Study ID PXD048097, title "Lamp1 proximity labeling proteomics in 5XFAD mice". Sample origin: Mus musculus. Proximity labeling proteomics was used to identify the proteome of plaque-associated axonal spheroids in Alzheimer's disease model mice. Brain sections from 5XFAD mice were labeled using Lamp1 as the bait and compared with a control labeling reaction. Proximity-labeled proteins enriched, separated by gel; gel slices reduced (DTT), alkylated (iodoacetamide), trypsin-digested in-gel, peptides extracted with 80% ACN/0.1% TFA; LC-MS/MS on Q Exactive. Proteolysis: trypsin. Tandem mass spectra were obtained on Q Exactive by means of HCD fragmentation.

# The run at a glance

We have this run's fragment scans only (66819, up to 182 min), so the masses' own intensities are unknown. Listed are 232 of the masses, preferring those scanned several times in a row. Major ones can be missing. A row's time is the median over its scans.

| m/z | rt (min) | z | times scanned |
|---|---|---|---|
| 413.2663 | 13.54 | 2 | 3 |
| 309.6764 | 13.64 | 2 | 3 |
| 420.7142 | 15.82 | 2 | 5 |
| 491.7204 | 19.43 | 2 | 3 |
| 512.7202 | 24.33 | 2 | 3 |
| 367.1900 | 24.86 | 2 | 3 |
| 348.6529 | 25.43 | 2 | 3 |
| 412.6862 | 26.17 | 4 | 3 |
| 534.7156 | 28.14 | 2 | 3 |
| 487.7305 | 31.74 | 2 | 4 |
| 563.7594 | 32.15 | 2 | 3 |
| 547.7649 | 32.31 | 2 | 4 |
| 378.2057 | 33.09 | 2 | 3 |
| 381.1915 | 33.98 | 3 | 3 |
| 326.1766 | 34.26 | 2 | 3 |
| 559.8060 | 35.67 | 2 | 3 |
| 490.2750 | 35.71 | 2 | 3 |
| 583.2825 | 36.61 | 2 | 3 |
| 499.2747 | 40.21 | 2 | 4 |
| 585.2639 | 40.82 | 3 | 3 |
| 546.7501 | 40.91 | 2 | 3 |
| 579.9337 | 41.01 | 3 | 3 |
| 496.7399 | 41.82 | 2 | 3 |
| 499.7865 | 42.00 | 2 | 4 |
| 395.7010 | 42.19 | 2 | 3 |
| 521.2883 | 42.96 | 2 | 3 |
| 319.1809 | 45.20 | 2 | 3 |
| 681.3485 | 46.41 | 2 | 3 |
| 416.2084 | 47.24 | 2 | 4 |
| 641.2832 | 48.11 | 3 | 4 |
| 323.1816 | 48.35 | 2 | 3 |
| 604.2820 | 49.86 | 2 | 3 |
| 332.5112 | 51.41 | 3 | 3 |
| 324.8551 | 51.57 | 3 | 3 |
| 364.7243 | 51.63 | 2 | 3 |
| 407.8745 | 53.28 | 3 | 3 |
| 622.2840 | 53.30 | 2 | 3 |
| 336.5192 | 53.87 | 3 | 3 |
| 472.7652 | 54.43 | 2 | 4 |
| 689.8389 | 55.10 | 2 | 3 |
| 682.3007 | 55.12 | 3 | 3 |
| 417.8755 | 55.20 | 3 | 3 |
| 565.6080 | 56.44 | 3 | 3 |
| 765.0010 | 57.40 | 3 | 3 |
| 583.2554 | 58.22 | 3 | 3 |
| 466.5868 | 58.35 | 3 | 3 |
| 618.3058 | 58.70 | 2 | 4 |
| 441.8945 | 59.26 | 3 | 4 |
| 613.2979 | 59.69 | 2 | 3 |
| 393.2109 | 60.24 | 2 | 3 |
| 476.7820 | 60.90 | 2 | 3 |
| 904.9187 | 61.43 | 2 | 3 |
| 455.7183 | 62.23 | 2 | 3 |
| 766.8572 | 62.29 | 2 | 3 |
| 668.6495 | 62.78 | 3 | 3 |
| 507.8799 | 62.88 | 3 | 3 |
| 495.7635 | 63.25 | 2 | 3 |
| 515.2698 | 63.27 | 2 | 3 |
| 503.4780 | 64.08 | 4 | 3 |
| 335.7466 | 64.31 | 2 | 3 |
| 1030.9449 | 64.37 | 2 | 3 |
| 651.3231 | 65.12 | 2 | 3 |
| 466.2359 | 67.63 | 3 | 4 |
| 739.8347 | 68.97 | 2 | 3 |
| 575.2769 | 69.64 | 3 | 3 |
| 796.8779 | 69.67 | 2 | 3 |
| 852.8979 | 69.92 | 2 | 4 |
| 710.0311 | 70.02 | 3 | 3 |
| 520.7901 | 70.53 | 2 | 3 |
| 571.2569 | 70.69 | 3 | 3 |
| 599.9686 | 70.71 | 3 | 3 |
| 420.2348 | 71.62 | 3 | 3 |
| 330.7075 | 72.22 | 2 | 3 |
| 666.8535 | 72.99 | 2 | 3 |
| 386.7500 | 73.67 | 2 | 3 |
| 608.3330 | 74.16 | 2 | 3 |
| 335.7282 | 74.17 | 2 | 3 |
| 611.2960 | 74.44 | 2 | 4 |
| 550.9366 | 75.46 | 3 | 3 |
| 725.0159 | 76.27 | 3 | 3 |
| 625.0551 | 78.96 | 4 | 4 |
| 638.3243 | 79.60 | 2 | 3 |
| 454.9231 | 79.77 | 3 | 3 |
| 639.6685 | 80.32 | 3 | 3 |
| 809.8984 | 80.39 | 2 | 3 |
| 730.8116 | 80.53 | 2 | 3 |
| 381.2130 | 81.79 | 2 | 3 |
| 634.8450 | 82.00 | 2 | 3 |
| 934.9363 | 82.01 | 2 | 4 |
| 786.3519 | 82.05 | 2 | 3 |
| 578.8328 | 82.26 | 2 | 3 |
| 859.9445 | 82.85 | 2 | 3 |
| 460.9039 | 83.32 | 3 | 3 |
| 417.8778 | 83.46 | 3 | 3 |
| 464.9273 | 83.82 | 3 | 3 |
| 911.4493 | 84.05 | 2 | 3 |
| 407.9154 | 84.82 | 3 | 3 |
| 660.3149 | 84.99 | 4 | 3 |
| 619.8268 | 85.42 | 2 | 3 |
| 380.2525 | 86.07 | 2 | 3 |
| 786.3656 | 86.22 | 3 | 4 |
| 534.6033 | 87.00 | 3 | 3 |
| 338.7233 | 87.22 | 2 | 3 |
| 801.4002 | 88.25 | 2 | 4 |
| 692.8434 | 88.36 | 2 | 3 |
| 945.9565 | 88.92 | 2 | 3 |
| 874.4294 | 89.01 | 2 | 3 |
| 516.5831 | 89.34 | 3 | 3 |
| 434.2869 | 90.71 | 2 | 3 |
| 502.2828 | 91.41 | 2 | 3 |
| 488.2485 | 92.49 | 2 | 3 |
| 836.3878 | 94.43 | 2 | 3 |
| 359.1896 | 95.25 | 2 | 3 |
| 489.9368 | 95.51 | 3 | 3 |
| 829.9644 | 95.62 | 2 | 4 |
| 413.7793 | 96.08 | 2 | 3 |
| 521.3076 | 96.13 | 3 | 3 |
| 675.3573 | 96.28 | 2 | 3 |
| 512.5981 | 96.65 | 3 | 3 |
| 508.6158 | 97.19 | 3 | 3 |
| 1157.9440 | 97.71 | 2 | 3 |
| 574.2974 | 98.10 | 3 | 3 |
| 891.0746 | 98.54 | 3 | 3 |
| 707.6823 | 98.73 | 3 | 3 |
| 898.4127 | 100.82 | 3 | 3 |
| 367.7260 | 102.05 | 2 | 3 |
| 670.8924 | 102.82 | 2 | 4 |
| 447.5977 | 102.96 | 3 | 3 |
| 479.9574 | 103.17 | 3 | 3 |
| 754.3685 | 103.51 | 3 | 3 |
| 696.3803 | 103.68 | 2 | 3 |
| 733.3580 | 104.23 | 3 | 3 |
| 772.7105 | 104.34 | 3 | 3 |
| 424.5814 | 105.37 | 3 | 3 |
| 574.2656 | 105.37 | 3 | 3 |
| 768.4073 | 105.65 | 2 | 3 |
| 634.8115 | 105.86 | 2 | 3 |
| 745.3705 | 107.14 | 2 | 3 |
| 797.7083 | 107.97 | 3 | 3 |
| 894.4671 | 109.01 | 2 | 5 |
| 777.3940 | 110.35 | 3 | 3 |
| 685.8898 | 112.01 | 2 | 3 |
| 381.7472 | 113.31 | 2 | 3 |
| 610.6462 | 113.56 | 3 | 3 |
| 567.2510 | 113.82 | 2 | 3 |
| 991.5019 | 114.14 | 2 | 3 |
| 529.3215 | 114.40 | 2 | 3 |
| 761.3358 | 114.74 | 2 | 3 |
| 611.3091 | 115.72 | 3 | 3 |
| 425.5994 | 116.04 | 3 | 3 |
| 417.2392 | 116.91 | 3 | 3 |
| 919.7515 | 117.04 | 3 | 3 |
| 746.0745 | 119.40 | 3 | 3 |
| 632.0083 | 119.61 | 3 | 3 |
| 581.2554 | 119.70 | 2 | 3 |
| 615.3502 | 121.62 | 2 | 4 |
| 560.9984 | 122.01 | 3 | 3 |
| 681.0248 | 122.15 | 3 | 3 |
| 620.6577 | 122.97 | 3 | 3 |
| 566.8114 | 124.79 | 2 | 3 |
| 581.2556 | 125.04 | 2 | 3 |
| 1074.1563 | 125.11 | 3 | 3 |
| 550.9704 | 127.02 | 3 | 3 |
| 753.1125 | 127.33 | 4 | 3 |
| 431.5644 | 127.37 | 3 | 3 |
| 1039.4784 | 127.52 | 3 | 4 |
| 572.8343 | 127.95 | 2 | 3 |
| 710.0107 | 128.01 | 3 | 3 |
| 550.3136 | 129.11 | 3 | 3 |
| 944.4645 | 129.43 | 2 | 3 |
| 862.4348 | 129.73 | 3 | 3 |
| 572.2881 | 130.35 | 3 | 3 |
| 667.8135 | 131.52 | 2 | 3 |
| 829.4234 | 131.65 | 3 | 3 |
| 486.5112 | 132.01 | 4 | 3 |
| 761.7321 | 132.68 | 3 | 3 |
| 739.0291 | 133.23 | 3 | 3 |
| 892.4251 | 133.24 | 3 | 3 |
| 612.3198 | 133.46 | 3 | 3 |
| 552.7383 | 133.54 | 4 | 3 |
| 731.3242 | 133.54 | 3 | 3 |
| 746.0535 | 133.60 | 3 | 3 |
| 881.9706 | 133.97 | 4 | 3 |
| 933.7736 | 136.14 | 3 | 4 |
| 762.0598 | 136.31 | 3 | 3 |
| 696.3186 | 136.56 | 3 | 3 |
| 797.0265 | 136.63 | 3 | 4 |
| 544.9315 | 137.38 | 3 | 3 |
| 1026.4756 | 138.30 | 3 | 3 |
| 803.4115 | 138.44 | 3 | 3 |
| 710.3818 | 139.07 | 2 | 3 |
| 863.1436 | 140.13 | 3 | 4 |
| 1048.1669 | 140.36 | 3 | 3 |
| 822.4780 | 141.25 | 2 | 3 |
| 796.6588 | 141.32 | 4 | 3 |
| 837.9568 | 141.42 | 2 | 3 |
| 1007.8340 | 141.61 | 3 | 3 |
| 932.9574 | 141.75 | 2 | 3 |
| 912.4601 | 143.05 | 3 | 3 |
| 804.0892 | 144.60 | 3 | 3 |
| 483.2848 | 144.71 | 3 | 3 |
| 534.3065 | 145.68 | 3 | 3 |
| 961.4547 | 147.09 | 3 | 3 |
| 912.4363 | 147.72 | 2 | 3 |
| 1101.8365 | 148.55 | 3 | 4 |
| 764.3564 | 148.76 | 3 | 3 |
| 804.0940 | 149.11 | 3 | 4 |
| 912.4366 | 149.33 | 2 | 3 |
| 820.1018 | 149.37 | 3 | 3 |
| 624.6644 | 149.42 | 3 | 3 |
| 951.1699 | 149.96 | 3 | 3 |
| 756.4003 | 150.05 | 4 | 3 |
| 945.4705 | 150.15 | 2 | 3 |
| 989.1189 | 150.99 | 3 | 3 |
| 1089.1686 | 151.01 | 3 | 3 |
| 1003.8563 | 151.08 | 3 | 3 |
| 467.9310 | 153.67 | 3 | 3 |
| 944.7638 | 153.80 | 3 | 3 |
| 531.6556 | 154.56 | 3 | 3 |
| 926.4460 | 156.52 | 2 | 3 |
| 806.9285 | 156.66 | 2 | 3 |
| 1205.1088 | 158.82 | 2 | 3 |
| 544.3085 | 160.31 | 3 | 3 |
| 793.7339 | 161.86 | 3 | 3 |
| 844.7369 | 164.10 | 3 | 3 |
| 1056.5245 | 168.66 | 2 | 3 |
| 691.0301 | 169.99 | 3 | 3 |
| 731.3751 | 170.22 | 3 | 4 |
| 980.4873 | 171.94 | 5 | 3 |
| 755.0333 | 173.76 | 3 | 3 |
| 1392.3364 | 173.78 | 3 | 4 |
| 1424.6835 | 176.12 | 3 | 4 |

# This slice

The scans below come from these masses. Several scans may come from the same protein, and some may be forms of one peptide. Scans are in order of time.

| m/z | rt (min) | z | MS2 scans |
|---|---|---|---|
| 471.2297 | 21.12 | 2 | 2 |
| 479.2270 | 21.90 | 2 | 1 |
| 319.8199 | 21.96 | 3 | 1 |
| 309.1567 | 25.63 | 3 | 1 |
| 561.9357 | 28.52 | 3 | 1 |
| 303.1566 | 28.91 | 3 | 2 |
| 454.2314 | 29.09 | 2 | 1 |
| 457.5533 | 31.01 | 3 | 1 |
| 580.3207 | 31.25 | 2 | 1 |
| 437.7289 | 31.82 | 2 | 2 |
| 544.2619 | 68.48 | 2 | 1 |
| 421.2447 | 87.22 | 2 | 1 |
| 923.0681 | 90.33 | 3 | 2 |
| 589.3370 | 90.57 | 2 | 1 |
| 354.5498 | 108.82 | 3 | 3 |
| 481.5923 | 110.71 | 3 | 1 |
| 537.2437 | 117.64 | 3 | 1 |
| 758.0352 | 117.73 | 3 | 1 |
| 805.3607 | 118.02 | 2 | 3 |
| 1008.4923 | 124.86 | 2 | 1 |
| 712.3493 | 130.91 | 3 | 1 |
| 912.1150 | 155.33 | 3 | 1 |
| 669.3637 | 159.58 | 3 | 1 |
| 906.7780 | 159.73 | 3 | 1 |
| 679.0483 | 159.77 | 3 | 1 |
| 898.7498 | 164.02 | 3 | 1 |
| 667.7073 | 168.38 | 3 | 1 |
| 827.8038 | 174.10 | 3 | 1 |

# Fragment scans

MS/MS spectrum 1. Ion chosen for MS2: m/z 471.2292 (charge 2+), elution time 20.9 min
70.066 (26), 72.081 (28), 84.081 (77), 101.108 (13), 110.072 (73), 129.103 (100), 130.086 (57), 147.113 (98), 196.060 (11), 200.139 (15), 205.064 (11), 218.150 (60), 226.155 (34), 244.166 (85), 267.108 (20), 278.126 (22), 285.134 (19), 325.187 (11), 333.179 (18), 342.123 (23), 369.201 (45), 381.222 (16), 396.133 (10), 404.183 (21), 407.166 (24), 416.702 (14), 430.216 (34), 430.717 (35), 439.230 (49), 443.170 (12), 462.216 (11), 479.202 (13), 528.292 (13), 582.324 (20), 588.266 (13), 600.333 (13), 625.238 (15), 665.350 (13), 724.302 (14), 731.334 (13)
Assigned peaks:
ion	m/z
y1	147.11
y2	218.15
y6	600.33
y7++	369.20
b2	205.06
b3	342.12
b6	625.24
b7	724.30
y1-H2O	129.10
y1-NH3	130.09
y2-H2O	200.14
y6-H2O	582.32
b3-CH4SO	278.13
b4-CH4SO	407.17
parent-CH4SO++	439.23
int HE	267.11
int PGVA	325.19
imm. P	70.07
imm. V	72.08
imm. K-NH3	84.08
imm. K	101.11
imm. H	110.07
Hits:
1. M(ox)GHEPGVAK | 0.99
Source protein: Claudin-11 (Cldn11, Q60771)

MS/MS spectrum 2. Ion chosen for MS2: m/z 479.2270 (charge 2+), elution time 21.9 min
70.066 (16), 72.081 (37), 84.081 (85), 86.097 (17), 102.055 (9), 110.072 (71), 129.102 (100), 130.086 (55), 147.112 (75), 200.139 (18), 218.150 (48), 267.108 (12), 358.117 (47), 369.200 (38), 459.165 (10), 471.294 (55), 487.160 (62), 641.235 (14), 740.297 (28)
Compared with scan 1, this peptide measures about 16.00 Da heavier. Recurring here: that scan's y1 and y2. Shifted by that mass: that scan's b3 to 358.12, b6 to 641.24, b7 to 740.30.
Assigned peaks:
ion	m/z
y1	147.11
y2	218.15
y5	471.29
b3	358.12
b4	487.16
b6	641.24
b7	740.30
y1-H2O	129.10
y1-NH3	130.09
y2-H2O	200.14
a4	459.17
imm. P	70.07
imm. V	72.08
imm. K-NH3	84.08
imm. E	102.06
imm. H	110.07
Hits:
1. M(ox)GH(ox)EPGVAK | 0.60
2. something else | 0.40
Source protein: Claudin-11 (Cldn11, Q60771), if the peptide is right

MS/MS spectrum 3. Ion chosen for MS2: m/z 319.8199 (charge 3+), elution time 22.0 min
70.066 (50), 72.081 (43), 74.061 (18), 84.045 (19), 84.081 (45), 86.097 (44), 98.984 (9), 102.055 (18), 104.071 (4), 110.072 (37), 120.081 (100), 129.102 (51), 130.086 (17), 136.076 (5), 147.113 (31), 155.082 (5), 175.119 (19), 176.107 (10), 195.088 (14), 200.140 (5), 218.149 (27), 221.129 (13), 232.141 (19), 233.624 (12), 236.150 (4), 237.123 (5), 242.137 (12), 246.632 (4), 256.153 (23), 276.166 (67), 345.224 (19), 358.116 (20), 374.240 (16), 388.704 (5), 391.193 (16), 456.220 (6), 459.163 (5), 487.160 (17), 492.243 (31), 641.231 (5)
Against scan 1, this peptide measures about 15.99 Da heavier. The peaks in common include scan 1's y1 and y2. Moved by the same mass: that scan's b3 to 358.12, b6 to 641.23.
Assigned peaks:
ion	m/z
y1	147.11
y1++	74.06
y2	218.15
y4	374.24
y5++	236.15
b3	358.12
b4	487.16
b6	641.23
y1-H2O	129.10
y1-NH3	130.09
y2-H2O	200.14
y8-H2O++	388.70
a4	459.16
imm. P	70.07
imm. V	72.08
imm. E-H2O	84.05
imm. K-NH3	84.08
imm. E	102.06
imm. H	110.07
Hits:
1. M(diox)GHEPGVAK | 0.85
2. something else | 0.15
Source protein: Claudin-11 (Cldn11, Q60771)

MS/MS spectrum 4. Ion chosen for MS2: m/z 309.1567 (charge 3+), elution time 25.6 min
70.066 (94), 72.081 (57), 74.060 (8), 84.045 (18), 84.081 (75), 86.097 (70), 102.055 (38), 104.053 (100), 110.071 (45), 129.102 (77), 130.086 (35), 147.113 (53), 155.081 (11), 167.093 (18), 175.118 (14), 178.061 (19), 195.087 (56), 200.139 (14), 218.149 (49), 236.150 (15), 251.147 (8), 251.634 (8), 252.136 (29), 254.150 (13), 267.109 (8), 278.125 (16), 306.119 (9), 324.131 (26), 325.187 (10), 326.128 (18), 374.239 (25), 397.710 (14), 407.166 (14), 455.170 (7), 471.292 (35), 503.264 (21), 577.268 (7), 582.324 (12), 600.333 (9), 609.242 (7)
Against scan 1, the neutral mass is about 16.00 Da lighter. Recurring here: that scan's y1, y2 and y6. Moved by the same mass: that scan's b3 to 326.13, b6 to 609.24.
Assigned peaks:
ion	m/z
y1	147.11
y1++	74.06
y2	218.15
y4	374.24
y5	471.29
y5++	236.15
y6	600.33
y8++	397.71
b3	326.13
b4	455.17
b6	609.24
y1-H2O	129.10
y1-NH3	130.09
y2-H2O	200.14
y6-H2O	582.32
int PG	155.08
int GH-CO	167.09
int GH	195.09
int PGV	254.15
int HE	267.11
int GHE-H2O	306.12
int GHE	324.13
int PGVA	325.19
imm. P	70.07
imm. V	72.08
imm. E-H2O	84.05
imm. K-NH3	84.08
imm. E	102.06
imm. M	104.05
imm. H	110.07
Hits:
1. MGHEPGVAK | 0.99
Source protein: Claudin-11 (Cldn11, Q60771)

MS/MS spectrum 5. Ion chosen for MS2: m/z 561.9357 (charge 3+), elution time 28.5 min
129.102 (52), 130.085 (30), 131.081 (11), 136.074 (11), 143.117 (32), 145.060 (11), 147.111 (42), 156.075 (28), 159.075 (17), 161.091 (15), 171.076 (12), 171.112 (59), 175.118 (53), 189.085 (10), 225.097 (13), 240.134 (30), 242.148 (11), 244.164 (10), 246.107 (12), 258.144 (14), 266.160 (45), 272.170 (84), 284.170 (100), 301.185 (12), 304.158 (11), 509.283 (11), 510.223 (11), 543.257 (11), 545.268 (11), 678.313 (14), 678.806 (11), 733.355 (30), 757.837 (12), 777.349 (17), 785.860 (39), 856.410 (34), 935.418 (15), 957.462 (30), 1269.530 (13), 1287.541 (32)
Assigned peaks:
ion	m/z
y1	147.11
y2	284.17
y7	856.41
y8	957.46
y12++	678.31
y15++	785.86
b2	171.11
b3	258.14
y1-H2O	129.10
y1-NH3	130.09
y2-H2O	266.16
y4-H2O	510.22
y15-NH3++	777.35
b3-H2O	240.13
a2	143.12
int SA-CO	131.08
int GS	145.06
int SA	159.08
int TS-CO	161.09
int TS-H2O	171.08
int TS	189.09
int SH	225.10
int IQ	242.15
int SAS	246.11
Hits:
1. LGSASSSHTSIQEN(deam)HK | 0.90
2. LGSASSSHTSIQ(deam)ENHK | 0.10
Too few site-determining ions to place the modification firmly.
Source protein: Calcium/calmodulin-dependent protein kinase type IV (Camk4, P08414)

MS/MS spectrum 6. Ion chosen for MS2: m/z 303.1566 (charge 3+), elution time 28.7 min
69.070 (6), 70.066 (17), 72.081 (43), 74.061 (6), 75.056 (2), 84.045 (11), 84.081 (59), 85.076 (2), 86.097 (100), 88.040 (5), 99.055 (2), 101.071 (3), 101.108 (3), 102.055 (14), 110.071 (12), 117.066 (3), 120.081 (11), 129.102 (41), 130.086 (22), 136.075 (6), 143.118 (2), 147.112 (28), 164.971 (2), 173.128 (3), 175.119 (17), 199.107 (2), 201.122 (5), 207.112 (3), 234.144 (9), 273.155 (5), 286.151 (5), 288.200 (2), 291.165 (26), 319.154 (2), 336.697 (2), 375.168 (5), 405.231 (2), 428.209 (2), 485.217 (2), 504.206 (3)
Assigned peaks:
ion	m/z
y1	147.11
y1++	74.06
y2	234.14
y3	291.17
b3	375.17
b4	504.21
y1-H2O	129.10
y1-NH3	130.09
y3-H2O	273.16
a1	101.11
imm. E-H2O	84.05
imm. K-NH3	84.08
imm. L/I	86.10
imm. D	88.04
imm. E	102.06
Hits:
1. KMDELGSK | 0.99
Source protein: Claudin-11 (Cldn11, Q60771)

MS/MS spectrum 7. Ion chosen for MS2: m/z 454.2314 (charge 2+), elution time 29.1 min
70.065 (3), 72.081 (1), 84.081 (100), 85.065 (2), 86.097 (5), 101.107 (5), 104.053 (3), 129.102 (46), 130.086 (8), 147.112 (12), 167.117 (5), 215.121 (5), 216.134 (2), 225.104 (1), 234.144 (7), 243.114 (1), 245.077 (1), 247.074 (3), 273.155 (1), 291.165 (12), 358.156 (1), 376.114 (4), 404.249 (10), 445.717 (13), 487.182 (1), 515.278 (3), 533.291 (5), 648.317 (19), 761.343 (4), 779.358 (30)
The same neutral mass as scan 6, in a different charge state and at about the same time. Shared peaks include scan 6's y1, y2 and y3.
Assigned peaks:
ion	m/z
y1	147.11
y2	234.14
y3	291.17
y4	404.25
y5	533.29
y6	648.32
y7	779.36
b7	761.34
y1-H2O	129.10
y1-NH3	130.09
y2-H2O	216.13
y3-H2O	273.16
y5-H2O	515.28
b2-NH3	243.11
b4-NH3	487.18
a1	101.11
parent-NH3++	445.72
int DE	245.08
int MD	247.07
int DEL	358.16
int MDE	376.11
imm. K-NH3	84.08
imm. L/I	86.10
imm. M	104.05
Hits:
1. KMDELGSK | 0.99
Source protein: Claudin-11 (Cldn11, Q60771)

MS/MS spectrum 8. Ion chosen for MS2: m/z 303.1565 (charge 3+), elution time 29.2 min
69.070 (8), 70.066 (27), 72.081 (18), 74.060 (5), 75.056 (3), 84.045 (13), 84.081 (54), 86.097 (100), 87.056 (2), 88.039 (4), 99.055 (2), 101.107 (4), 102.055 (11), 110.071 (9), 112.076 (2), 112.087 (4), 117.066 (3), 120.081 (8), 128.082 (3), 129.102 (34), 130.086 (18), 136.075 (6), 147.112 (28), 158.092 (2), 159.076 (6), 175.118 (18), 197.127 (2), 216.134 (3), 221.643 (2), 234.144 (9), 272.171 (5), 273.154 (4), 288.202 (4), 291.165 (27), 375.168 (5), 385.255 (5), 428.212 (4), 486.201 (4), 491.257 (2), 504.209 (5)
The same precursor as scan 6. Shared peaks include scan 6's b3, b4, y1, y1++, y2 and y3.
Assigned peaks:
ion	m/z
y1	147.11
y1++	74.06
y2	234.14
y3	291.17
b3	375.17
b4	504.21
y1-H2O	129.10
y1-NH3	130.09
y2-H2O	216.13
y3-H2O	273.15
b4-H2O	486.20
a1	101.11
imm. E-H2O	84.05
imm. K-NH3	84.08
imm. L/I	86.10
imm. D	88.04
imm. E	102.06
Hits:
1. KMDELGSK | 0.99
Source protein: Claudin-11 (Cldn11, Q60771)

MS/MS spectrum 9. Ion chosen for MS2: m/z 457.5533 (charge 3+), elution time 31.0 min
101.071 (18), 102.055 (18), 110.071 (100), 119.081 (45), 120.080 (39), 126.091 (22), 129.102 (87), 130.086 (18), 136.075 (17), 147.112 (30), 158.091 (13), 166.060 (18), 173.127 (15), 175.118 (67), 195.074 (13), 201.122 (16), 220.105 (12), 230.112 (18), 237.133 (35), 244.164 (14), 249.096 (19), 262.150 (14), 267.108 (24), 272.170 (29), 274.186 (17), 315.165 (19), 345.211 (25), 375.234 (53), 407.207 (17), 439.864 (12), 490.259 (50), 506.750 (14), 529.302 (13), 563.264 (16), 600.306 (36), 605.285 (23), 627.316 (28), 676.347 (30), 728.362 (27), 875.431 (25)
Assigned peaks:
ion	m/z
y1	175.12
y2	274.19
y3	375.23
y4	490.26
y5	627.32
y6	728.36
y7	875.43
y8++	506.75
b2	230.11
y1-NH3	158.09
int TV-CO	173.13
int TV	201.12
int EH-H2O	249.10
int EH	267.11
imm. Q	101.07
imm. E	102.06
imm. H	110.07
imm. F	120.08
Hits:
1. TQEHFTHN(deam)TVR | 0.99
Source protein: Protein phosphatase 3 catalytic subunit alpha (Ppp3ca, P63328)

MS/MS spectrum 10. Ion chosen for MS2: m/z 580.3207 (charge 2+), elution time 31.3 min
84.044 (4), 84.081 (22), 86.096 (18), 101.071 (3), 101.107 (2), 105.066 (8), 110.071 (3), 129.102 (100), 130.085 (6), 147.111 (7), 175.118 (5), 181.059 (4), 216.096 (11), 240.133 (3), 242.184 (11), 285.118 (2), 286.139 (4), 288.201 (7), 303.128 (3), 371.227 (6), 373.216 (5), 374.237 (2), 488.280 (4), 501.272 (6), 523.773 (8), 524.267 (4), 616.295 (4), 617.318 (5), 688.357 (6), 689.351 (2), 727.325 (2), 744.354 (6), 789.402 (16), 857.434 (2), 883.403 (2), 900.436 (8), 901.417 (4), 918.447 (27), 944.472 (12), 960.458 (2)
Assigned peaks:
ion	m/z
y1	147.11
y3	374.24
y4	488.28
y5	617.32
y6	688.36
y7	789.40
y8	918.45
y9++	523.77
b2	242.18
b3	371.23
b8	900.44
y1-H2O	129.10
y1-NH3	130.09
y8-NH3	901.42
b8-NH3	883.40
imm. E-H2O	84.04
imm. K-NH3	84.08
imm. L/I	86.10
imm. K	101.11
Hits:
1. LKETAENNLK | 0.99
Source protein: Heat shock protein 105 kDa (Hsph1, Q61699)
Apparently also in the isolation window: SQSLQDQPTR, charge 2, m/z 580.29; its peaks: y1 175.12, b2 216.10, b3 303.13, y3 373.22, y4 501.27, y6 744.35, y8 944.47

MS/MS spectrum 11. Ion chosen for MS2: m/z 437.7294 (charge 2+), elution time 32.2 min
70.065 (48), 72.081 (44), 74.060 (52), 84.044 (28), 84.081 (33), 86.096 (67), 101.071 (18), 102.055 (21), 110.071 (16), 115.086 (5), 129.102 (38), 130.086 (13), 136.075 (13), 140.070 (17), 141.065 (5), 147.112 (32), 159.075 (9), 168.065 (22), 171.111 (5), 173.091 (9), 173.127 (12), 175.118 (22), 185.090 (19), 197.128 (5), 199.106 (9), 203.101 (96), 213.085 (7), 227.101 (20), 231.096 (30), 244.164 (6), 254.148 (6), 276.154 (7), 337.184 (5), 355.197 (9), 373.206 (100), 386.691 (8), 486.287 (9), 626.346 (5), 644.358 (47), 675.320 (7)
Assigned peaks:
ion	m/z
y1	147.11
y2	276.15
y3	373.21
y4	486.29
y6	644.36
b2	231.10
y1-H2O	129.10
y1-NH3	130.09
y3-H2O	355.20
y6-H2O	626.35
b2-H2O	213.09
a1	74.06
a2	203.10
int GT-H2O	141.07
int GT	159.08
int PE-CO	199.11
int PE	227.10
imm. P	70.07
imm. E-H2O	84.04
imm. K-NH3	84.08
imm. L/I	86.10
imm. E	102.06
Hits:
1. TEGTLPEK | 0.99
Source protein: Sodium- and chloride-dependent GABA transporter 3 (Slc6a11, P31650)

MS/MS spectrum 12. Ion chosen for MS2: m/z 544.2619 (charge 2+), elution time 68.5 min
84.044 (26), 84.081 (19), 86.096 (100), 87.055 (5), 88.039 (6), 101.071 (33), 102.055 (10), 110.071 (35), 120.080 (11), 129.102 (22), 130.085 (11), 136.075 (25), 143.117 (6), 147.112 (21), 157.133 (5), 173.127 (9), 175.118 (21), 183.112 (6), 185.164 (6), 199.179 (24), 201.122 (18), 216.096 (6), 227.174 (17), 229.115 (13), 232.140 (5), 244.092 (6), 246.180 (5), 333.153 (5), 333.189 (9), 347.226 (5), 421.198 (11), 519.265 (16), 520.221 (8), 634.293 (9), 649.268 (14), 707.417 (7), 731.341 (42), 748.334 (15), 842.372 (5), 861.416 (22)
Assigned peaks:
ion	m/z
y1	175.12
y2	232.14
y3	333.19
y4	519.27
y5	634.29
y6	731.34
b2	229.12
y7-NH3	842.37
y7-H2O++	421.20
a2	201.12
imm. Q-NH3	84.04
imm. L/I	86.10
imm. D	88.04
imm. Q	101.07
Hits:
1. LDQPDWTGR | 0.99
Source protein: Adaptin ear-binding coat-associated protein 1 (Necap1, Q9CR95)

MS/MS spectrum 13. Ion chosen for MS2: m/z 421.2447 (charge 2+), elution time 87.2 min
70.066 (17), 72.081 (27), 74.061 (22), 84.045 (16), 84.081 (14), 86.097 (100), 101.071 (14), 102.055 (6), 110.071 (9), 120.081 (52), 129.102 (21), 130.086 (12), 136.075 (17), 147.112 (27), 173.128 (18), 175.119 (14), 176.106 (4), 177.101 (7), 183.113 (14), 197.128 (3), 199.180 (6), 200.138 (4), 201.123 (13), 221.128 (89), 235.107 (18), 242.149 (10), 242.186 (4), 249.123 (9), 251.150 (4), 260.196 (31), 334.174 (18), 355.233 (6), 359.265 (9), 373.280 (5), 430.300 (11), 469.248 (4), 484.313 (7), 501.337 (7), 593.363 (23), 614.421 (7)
Assigned peaks:
ion	m/z
y1	147.11
y2	260.20
y3	359.27
y4	430.30
y5	593.36
b2	249.12
y1-H2O	129.10
y1-NH3	130.09
y2-H2O	242.19
a1	74.06
a2	221.13
int YA	235.11
int YAV	334.17
imm. V	72.08
imm. K-NH3	84.08
imm. L/I	86.10
imm. F	120.08
imm. Y	136.08
Hits:
1. TFYAVLK | 0.99
Source protein: PH and SEC7 domain-containing protein 3 (Psd3, Q2PFD7)

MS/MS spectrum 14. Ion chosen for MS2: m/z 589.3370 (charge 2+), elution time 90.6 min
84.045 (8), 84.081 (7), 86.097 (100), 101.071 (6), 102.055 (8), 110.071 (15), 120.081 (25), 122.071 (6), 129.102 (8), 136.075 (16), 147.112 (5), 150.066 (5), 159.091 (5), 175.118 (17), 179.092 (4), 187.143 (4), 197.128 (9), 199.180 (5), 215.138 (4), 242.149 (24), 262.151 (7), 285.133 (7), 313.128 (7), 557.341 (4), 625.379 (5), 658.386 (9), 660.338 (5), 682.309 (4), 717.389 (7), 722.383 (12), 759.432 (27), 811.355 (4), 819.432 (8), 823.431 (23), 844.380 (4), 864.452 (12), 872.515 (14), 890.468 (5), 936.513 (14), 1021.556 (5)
Assigned peaks:
ion	m/z
y1	175.12
y2	262.15
y6	722.38
y7	823.43
y8	936.51
b3	242.15
y5-CH4SO	557.34
y6-CH4SO	658.39
y7-CH4SO	759.43
y8-CH4SO	872.52
a2	101.07
int LT-CO	187.14
int LT-H2O	197.13
int LT	215.14
imm. L/I	86.10
Hits:
1. GAILTTM(ox)LVSR | 0.99
Source protein: Calcium/calmodulin-dependent protein kinase type II subunit gamma (Camk2g, Q923T9)

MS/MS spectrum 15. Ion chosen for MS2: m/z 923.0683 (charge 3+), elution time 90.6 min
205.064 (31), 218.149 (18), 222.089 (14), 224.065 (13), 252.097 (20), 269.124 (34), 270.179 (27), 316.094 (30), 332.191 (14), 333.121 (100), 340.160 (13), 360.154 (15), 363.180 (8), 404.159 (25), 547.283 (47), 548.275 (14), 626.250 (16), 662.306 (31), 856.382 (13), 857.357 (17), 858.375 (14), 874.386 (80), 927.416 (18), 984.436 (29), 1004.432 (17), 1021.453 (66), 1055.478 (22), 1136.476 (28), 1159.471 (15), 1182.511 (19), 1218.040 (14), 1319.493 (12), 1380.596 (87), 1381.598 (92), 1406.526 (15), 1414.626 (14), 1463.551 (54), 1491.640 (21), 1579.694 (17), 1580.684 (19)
Assigned peaks:
ion	m/z
y2	218.15
y3	332.19
y5	547.28
y6	662.31
y8	874.39
y9	1021.45
y10	1136.48
y12	1380.60
y14	1579.69
y22++	1182.51
y23++	1218.04
b2	205.06
b3	333.12
b4	404.16
y8-H2O	856.38
y8-NH3	857.36
y9-NH3	1004.43
y13-NH3	1491.64
b3-CH4SO	269.12
b3-NH3	316.09
b4-CH4SO	340.16
int PFD	360.15
y12 iso1	1381.60
y14 iso1	1580.68
Hits:
1. M(ox)GQAGSTISN(deam)SHAQPFDFPDDSQNAK | 0.65
2. M(ox)GQAGSTISNSHAQ(deam)PFDFPDDSQNAK | 0.15
3. something else | 0.20
Too few site-determining ions to place the modification firmly.
Source protein: Gap junction alpha-1 protein (Gja1, P23242), if the peptide is right

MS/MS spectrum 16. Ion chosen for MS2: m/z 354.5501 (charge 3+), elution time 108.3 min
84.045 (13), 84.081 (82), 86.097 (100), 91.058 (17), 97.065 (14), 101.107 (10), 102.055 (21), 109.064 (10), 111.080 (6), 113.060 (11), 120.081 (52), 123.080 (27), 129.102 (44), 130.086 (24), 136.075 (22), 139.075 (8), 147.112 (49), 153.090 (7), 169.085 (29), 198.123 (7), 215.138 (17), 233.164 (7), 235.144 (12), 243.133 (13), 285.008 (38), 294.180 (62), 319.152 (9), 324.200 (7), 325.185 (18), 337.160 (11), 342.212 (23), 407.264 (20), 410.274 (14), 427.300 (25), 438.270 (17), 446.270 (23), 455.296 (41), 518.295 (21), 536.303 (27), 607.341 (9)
Assigned peaks:
ion	m/z
y1	147.11
y2	294.18
y3	407.26
y4	536.30
y5	607.34
b3	342.21
b4	455.30
y1-H2O	129.10
y1-NH3	130.09
y4-H2O	518.30
b3-H2O	324.20
b3-NH3	325.19
b4-NH3	438.27
a1	101.11
a4	427.30
int EL-CO	215.14
int EL	243.13
imm. E-H2O	84.05
imm. K-NH3	84.08
imm. L/I	86.10
imm. E	102.06
imm. F	120.08
Hits:
1. KVNLAELFK | 0.99
Source protein: Peroxiredoxin-5, mitochondrial (Prdx5, P99029)

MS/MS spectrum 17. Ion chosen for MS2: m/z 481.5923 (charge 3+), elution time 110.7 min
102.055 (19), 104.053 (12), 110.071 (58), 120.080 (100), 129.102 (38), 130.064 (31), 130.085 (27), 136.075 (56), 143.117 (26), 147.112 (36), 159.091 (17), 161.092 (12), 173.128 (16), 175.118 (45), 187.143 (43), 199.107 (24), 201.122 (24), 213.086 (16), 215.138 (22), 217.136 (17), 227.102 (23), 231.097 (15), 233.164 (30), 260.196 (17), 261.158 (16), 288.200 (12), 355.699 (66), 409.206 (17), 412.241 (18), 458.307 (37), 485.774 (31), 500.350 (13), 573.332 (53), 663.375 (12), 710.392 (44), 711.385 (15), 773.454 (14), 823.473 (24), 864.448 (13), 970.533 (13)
Assigned peaks:
ion	m/z
y1	175.12
y2	288.20
y4	458.31
y5	573.33
y6	710.39
y6++	355.70
y7	823.47
y7++	412.24
y8	970.53
y8++	485.77
a1	102.06
a2	231.10
int TI-CO	187.14
int TI	215.14
int IF-CO	233.16
int IF	261.16
imm. H	110.07
imm. F	120.08
Hits:
1. EETIFLHDGLIR | 0.98
Source protein: HECT domain E3 ubiquitin protein ligase 4 (Hectd4, E9Q2E4)

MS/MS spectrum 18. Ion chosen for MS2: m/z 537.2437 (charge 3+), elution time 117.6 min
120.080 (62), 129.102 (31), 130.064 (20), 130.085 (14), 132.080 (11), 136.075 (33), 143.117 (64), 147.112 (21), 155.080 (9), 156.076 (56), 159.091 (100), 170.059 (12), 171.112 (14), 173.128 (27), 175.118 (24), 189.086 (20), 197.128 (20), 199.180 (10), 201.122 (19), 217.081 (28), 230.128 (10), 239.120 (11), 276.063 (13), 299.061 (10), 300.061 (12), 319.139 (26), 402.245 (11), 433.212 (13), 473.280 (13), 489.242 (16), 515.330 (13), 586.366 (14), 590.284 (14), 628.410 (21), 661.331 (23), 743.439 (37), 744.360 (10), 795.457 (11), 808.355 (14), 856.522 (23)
Assigned peaks:
ion	m/z
y1	156.08
y2	319.14
y4	489.24
y5	590.28
y6	661.33
y7	808.36
b2	171.11
y7-CH4SO	744.36
a2	143.12
imm. Y	136.08
imm. W	159.09
Hits:
1. GLWADC(cam)VM(ox)ATGLYH | 0.98
Source protein: Claudin-11 (Cldn11, Q60771)

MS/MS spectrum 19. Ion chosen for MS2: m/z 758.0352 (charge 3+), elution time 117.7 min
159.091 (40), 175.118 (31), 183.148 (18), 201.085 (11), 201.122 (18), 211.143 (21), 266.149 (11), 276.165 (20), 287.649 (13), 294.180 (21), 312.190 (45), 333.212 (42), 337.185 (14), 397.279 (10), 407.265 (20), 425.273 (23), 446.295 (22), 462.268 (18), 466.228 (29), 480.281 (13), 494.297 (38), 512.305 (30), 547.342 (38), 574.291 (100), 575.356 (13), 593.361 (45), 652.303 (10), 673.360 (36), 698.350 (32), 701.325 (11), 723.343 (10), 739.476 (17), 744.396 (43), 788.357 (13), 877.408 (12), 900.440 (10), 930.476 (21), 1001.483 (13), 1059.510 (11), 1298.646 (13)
Assigned peaks:
ion	m/z
y1	175.12
y5	574.29
y5++	287.65
y6	673.36
y6++	337.19
y7	744.40
y8	930.48
y9	1059.51
y12	1298.65
y13++	698.35
b9	877.41
b7-H2O	701.33
b8-H2O	788.36
int AE	201.09
int APP	266.15
int PPAAE	466.23
int PPAAEW	652.30
imm. W	159.09
Hits:
1. AQSFDVASAPPAAEWAVPQSSR | 0.90
Source protein: Intersectin-1 (Itsn1, Q9Z0R4)

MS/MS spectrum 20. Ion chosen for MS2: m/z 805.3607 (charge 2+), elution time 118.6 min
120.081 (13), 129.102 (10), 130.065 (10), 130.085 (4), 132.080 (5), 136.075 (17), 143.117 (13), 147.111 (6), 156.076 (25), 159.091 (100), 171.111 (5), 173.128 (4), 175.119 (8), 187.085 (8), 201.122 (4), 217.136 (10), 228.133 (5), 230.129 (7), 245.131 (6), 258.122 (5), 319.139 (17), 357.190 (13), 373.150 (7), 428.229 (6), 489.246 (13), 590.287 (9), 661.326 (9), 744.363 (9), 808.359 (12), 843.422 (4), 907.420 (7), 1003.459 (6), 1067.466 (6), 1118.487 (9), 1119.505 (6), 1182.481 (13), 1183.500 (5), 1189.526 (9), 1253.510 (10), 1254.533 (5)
The same neutral mass as scan 18, at another charge. The peaks in common include scan 18's b2, y1, y2, y4, y5, y6 and y7.
Assigned peaks:
ion	m/z
y1	156.08
y2	319.14
y4	489.25
y5	590.29
y6	661.33
y7	808.36
y8	907.42
y9	1067.47
y10	1182.48
y11	1253.51
b2	171.11
b3	357.19
b4	428.23
y7-CH4SO	744.36
y9-CH4SO	1003.46
y10-CH4SO	1118.49
y11-CH4SO	1189.53
a2	143.12
int WA-CO	230.13
int WA	258.12
int WAD	373.15
imm. Y	136.08
imm. W	159.09
Hits:
1. GLWADC(cam)VM(ox)ATGLYH | 0.99
Source protein: Claudin-11 (Cldn11, Q60771)

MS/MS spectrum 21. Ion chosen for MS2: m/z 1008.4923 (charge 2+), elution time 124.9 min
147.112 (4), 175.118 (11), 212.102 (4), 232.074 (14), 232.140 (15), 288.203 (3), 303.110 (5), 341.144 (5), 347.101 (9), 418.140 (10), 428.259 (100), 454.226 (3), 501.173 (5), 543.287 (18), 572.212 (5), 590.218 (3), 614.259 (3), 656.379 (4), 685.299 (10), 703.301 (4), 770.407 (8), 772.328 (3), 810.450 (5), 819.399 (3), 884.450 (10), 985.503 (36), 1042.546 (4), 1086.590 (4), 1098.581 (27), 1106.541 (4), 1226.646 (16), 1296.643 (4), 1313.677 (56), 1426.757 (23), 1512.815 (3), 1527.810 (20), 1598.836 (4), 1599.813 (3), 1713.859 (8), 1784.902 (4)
Assigned peaks:
ion	m/z
y1	175.12
y2	232.14
y4	428.26
y5	543.29
y6	656.38
y7	770.41
y8	884.45
y9	985.50
y10	1098.58
y11	1226.65
y12	1313.68
y13	1426.76
y14	1527.81
y15	1598.84
y16	1713.86
y17	1784.90
b2	232.07
b3	303.11
b4	418.14
b6	590.22
b7	703.30
y12-NH3	1296.64
b6-H2O	572.21
b7-H2O	685.30
b8-H2O	772.33
int C(cam)AD	347.10
Hits:
1. AC(cam)ADATLSQITNNIDPVGR | 0.99
Source protein: Guanine nucleotide-binding protein G(I)/G(S)/G(T) subunit beta-1 (Gnb1, P62874)

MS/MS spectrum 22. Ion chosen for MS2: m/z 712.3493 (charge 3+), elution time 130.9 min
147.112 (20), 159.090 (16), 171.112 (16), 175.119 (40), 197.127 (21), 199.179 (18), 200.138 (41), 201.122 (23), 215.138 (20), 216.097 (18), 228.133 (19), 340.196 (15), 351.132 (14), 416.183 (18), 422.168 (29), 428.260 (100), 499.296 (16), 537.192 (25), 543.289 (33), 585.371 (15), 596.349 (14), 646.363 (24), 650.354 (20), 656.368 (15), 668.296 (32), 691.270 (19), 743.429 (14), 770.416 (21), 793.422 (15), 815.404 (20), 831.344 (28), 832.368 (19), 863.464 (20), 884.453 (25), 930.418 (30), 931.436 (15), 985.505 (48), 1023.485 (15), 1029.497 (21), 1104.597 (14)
Against scan 21, the neutral mass is about 119.06 Da heavier. The peaks in common include that scan's y1, y4, y5, y6, y7, y8 and y9. Moved by the same mass: that scan's b2 to 351.13 (b3 here), b3 to 422.17 (b4 here), b4 to 537.19 (b5 here).
Assigned peaks:
ion	m/z
y1	175.12
y4	428.26
y5	543.29
y6	656.37
y7	770.42
y8	884.45
y9	985.51
b2	200.14
b3	351.13
b4	422.17
b5	537.19
b7-H2O	691.27
int PV	197.13
int LS	201.12
int TL	215.14
int SQ	216.10
int NI	228.13
Hits:
1. KAC(triox)ADATLSQITNNIDPVGR | 0.50
2. something else | 0.50
Source protein: Guanine nucleotide-binding protein G(I)/G(S)/G(T) subunit beta-1 (Gnb1, P62874), if the peptide is right

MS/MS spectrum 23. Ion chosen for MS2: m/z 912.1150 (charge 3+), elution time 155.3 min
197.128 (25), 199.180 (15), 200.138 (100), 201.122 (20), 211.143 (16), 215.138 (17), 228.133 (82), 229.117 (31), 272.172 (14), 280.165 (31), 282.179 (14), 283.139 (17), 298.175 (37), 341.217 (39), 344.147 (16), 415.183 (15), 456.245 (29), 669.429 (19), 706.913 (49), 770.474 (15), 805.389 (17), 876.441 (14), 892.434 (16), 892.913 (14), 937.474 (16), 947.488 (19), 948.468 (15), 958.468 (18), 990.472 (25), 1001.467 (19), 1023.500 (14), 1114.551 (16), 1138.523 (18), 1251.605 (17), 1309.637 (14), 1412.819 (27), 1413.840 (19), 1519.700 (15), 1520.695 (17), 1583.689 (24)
Assigned peaks:
ion	m/z
y8	1001.47
y9	1138.52
y10	1251.61
y13	1583.69
y17++	990.47
b2	228.13
b3	341.22
b4	456.25
y8-CH4SO	937.47
y13-CH4SO	1519.70
y17-CH4SO++	958.47
a2	200.14
int PVT-H2O	280.17
int PVT	298.18
int DIDA	415.18
y13-CH4SO iso1	1520.70
Hits:
1. NLLDIDAPVTVC(cam)GDIHGQFFDLM(ox)K | 0.90
Source protein: Protein phosphatase 3 catalytic subunit alpha (Ppp3ca, P63328)

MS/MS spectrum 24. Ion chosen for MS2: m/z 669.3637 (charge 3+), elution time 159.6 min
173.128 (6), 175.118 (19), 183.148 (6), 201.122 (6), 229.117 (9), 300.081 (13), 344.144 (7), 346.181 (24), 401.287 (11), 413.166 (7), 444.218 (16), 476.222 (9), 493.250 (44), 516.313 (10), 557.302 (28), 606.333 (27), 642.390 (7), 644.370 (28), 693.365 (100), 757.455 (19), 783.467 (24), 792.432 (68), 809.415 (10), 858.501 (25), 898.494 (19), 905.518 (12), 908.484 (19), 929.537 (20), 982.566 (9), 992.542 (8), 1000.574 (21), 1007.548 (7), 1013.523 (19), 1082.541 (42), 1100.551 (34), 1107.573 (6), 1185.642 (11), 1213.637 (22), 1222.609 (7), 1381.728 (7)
Assigned peaks: none made
Hits: unknown

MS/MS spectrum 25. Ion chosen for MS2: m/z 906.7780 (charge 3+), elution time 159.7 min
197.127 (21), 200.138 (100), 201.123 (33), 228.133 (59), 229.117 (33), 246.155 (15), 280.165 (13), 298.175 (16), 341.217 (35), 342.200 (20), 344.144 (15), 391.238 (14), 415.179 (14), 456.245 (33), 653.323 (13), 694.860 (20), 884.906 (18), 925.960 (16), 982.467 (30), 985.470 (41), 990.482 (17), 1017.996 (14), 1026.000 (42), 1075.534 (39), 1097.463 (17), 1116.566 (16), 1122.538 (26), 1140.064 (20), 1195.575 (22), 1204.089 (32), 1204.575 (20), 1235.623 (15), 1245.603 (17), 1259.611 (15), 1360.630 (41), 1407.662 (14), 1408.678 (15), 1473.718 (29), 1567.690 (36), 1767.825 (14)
Against scan 23, the neutral mass is about 16.01 Da lighter. The peaks in common include that scan's b2, b3 and b4. Shifted by that mass, divided by the ion's charge: scan 23's y8 to 985.47, y13 to 1567.69, y17++ to 982.47.
Assigned peaks:
ion	m/z
y3	391.24
y5	653.32
y8	985.47
y9	1122.54
y10	1235.62
y12	1407.66
y13	1567.69
y15	1767.83
y17++	982.47
y18++	1018.00
b2	228.13
b3	341.22
b4	456.25
a2	200.14
int PV	197.13
int VT	201.12
int LD	229.12
int PVT-H2O	280.17
int PVT	298.18
int LLD	342.20
int DID	344.14
int DIDA	415.18
Hits:
1. NLLDIDAPVTVC(cam)GDIHGQFFDLMK | 0.99
Source protein: Protein phosphatase 3 catalytic subunit alpha (Ppp3ca, P63328)

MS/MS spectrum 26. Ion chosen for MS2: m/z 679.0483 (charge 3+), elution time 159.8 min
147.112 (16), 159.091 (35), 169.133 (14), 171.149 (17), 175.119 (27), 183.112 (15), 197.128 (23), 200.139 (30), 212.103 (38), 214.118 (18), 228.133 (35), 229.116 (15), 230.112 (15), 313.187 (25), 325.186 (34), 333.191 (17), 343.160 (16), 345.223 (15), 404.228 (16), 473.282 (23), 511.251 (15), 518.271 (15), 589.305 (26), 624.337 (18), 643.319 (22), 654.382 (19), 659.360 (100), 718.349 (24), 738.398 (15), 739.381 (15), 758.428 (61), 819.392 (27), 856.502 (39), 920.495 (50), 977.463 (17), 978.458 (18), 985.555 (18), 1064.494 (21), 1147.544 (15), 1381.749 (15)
Assigned peaks:
ion	m/z
y1	175.12
y3	345.22
y4	473.28
y5	659.36
y6	758.43
y8	985.56
y12	1381.75
b3	313.19
b6	654.38
a2	171.15
int NVE	343.16
int PVEAN	511.25
int PVEANL	624.34
imm. W	159.09
Hits:
1. VVNVELPVEANLVWQLGR | 0.90
Source protein: Heat shock protein 105 kDa (Hsph1, Q61699)
Apparently also in the isolation window: INTQWLLTSGTTEANAWK, charge 3, m/z 678.68; its peaks: y1 147.11, b2 228.13, y2 333.19, y3 404.23, y4 518.27, y5 589.31, b5 643.32, y6 718.35, y7 819.39, y9 977.46, y10 1064.49

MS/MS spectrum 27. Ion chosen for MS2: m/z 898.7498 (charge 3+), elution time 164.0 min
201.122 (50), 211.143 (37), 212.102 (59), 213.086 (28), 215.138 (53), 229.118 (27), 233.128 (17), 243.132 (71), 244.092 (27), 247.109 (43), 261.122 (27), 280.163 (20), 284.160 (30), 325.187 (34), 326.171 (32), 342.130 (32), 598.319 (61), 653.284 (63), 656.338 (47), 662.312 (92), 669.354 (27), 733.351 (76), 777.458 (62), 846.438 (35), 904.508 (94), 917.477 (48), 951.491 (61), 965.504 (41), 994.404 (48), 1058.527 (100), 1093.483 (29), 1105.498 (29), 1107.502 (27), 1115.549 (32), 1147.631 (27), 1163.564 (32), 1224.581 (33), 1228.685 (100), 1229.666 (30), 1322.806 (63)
Assigned peaks:
ion	m/z
y7	777.46
y10	1147.63
y20++	1224.58
b2	247.11
y11-H2O	1228.69
y11-NH3	1229.67
Hits:
1. VM(ox)YM(ox)DEEHFFSVEQITAMLLTK | 0.60
2. something else | 0.40
Source protein: Heat shock protein 105 kDa (Hsph1, Q61699), if the peptide is right

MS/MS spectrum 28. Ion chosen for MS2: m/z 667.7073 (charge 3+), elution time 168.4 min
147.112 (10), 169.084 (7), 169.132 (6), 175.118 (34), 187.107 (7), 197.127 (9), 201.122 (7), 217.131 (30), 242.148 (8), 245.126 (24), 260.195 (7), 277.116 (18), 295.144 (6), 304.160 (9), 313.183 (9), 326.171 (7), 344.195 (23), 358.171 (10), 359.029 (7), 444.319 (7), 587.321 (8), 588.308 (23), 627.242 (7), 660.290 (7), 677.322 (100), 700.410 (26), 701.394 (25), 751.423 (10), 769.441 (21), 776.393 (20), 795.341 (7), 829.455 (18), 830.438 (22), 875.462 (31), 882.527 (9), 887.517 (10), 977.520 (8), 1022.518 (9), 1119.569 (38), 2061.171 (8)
Assigned peaks:
ion	m/z
y1	175.12
y2	304.16
y5	677.32
y6	776.39
y7	875.46
y8	1022.52
y9	1119.57
y15+++	587.32
b2	242.15
b3	313.18
b7	769.44
b8	882.53
y5-NH3	660.29
b7-H2O	751.42
int VP-CO	169.13
int VP	197.13
int PF-CO	217.13
int PF	245.13
int FE	277.12
int PFV	344.20
Hits:
1. QLAILTELPFVVPFEER | 0.99
Source protein: Ubiquitin-protein ligase E3C (Ube3c, Q80U95)

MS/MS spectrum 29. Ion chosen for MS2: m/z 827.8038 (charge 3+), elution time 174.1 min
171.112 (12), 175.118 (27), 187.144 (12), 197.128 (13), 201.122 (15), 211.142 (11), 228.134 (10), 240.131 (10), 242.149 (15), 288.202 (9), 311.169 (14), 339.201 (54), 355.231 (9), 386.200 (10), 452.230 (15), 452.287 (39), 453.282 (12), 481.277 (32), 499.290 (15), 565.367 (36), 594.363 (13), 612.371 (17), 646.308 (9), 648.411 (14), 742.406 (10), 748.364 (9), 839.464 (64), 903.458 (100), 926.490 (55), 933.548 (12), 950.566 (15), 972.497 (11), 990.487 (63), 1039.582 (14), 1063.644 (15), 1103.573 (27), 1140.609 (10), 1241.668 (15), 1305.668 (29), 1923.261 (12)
Assigned peaks:
ion	m/z
y1	175.12
y2	288.20
y7	903.46
y7++	452.23
y8	990.49
y9	1103.57
y11	1305.67
b3	242.15
b5	386.20
b6	499.29
b7	612.37
b10	950.57
b11	1063.64
y6-CH4SO	742.41
y7-CH4SO	839.46
y8-CH4SO	926.49
y11-CH4SO	1241.67
y18-H2O++	1039.58
b6-H2O	481.28
b7-H2O	594.36
int GL	171.11
int SI	201.12
int IP	211.14
int GLG	228.13
int PLQ	339.20
int LQL	355.23
int IPLQ	452.29
int PLQLL	565.37
Hits:
1. AGLGSIIPLQLLTTLSPLEM(ox)ELR | 0.99
Source protein: HECT domain E3 ubiquitin protein ligase 4 (Hectd4, E9Q2E4)

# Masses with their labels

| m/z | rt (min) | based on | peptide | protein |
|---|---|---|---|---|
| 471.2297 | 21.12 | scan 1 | M(ox)GHEPGVAK | Cldn11 |
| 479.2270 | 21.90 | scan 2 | M(ox)GH(ox)EPGVAK (uncertain) | Cldn11, if the peptide is right |
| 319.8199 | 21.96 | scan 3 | M(diox)GHEPGVAK | Cldn11 |
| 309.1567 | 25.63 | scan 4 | MGHEPGVAK | Cldn11 |
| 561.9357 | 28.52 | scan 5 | LGSASSSHTSIQEN(deam)HK (site uncertain) | Camk4 |
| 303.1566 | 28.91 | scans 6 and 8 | KMDELGSK | Cldn11 |
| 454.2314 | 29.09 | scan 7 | KMDELGSK | Cldn11 |
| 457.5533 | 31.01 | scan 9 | TQEHFTHN(deam)TVR | Ppp3ca |
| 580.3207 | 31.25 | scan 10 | LKETAENNLK | Hsph1 |
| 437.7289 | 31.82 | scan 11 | TEGTLPEK | Slc6a11 |
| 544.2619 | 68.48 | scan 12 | LDQPDWTGR | Necap1 |
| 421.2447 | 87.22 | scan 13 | TFYAVLK | Psd3 |
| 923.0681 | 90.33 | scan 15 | M(ox)GQAGSTISN(deam)SHAQPFDFPDDSQNAK (uncertain) | Gja1, if the peptide is right |
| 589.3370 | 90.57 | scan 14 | GAILTTM(ox)LVSR | Camk2g |
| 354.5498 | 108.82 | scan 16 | KVNLAELFK | Prdx5 |
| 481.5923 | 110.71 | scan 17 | EETIFLHDGLIR | Hectd4 |
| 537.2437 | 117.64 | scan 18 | GLWADC(cam)VM(ox)ATGLYH | Cldn11 |
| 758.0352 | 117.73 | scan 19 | AQSFDVASAPPAAEWAVPQSSR | Itsn1 |
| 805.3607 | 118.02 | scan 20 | GLWADC(cam)VM(ox)ATGLYH | Cldn11 |
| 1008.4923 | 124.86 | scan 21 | AC(cam)ADATLSQITNNIDPVGR | Gnb1 |
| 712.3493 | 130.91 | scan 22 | KAC(triox)ADATLSQITNNIDPVGR (uncertain) | Gnb1, if the peptide is right |
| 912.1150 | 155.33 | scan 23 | NLLDIDAPVTVC(cam)GDIHGQFFDLM(ox)K | Ppp3ca |
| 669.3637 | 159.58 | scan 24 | unassigned | - |
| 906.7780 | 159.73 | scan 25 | NLLDIDAPVTVC(cam)GDIHGQFFDLMK | Ppp3ca |
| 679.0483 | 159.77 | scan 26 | VVNVELPVEANLVWQLGR | Hsph1 |
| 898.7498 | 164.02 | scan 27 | VM(ox)YM(ox)DEEHFFSVEQITAMLLTK (uncertain) | Hsph1, if the peptide is right |
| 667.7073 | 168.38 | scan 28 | QLAILTELPFVVPFEER | Ube3c |
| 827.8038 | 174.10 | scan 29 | AGLGSIIPLQLLTTLSPLEM(ox)ELR | Hectd4 |

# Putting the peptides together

- Scans 1, 3, 4, 6, 7, 8, 18 and 20: 3 peptides of Claudin-11 (Cldn11, Q60771). These scans cover residues 43-64 and 108-116 of its 207 residues. Scan 2 may belong here too.
- Scans 9, 23 and 25: 2 peptides of Protein phosphatase 3 catalytic subunit alpha (Ppp3ca, P63328). These scans cover residues 77-100 and 244-254 of its 521 residues.
- Scans 10 and 26: 2 peptides of Heat shock protein 105 kDa (Hsph1, Q61699). These scans cover residues 125-134 and 592-609 of its 858 residues. Scan 27 may belong here too.
- Scans 17 and 29: 2 peptides of HECT domain E3 ubiquitin protein ligase 4 (Hectd4, E9Q2E4). These scans cover residues 28-39 and 4264-4286 of its 4418 residues.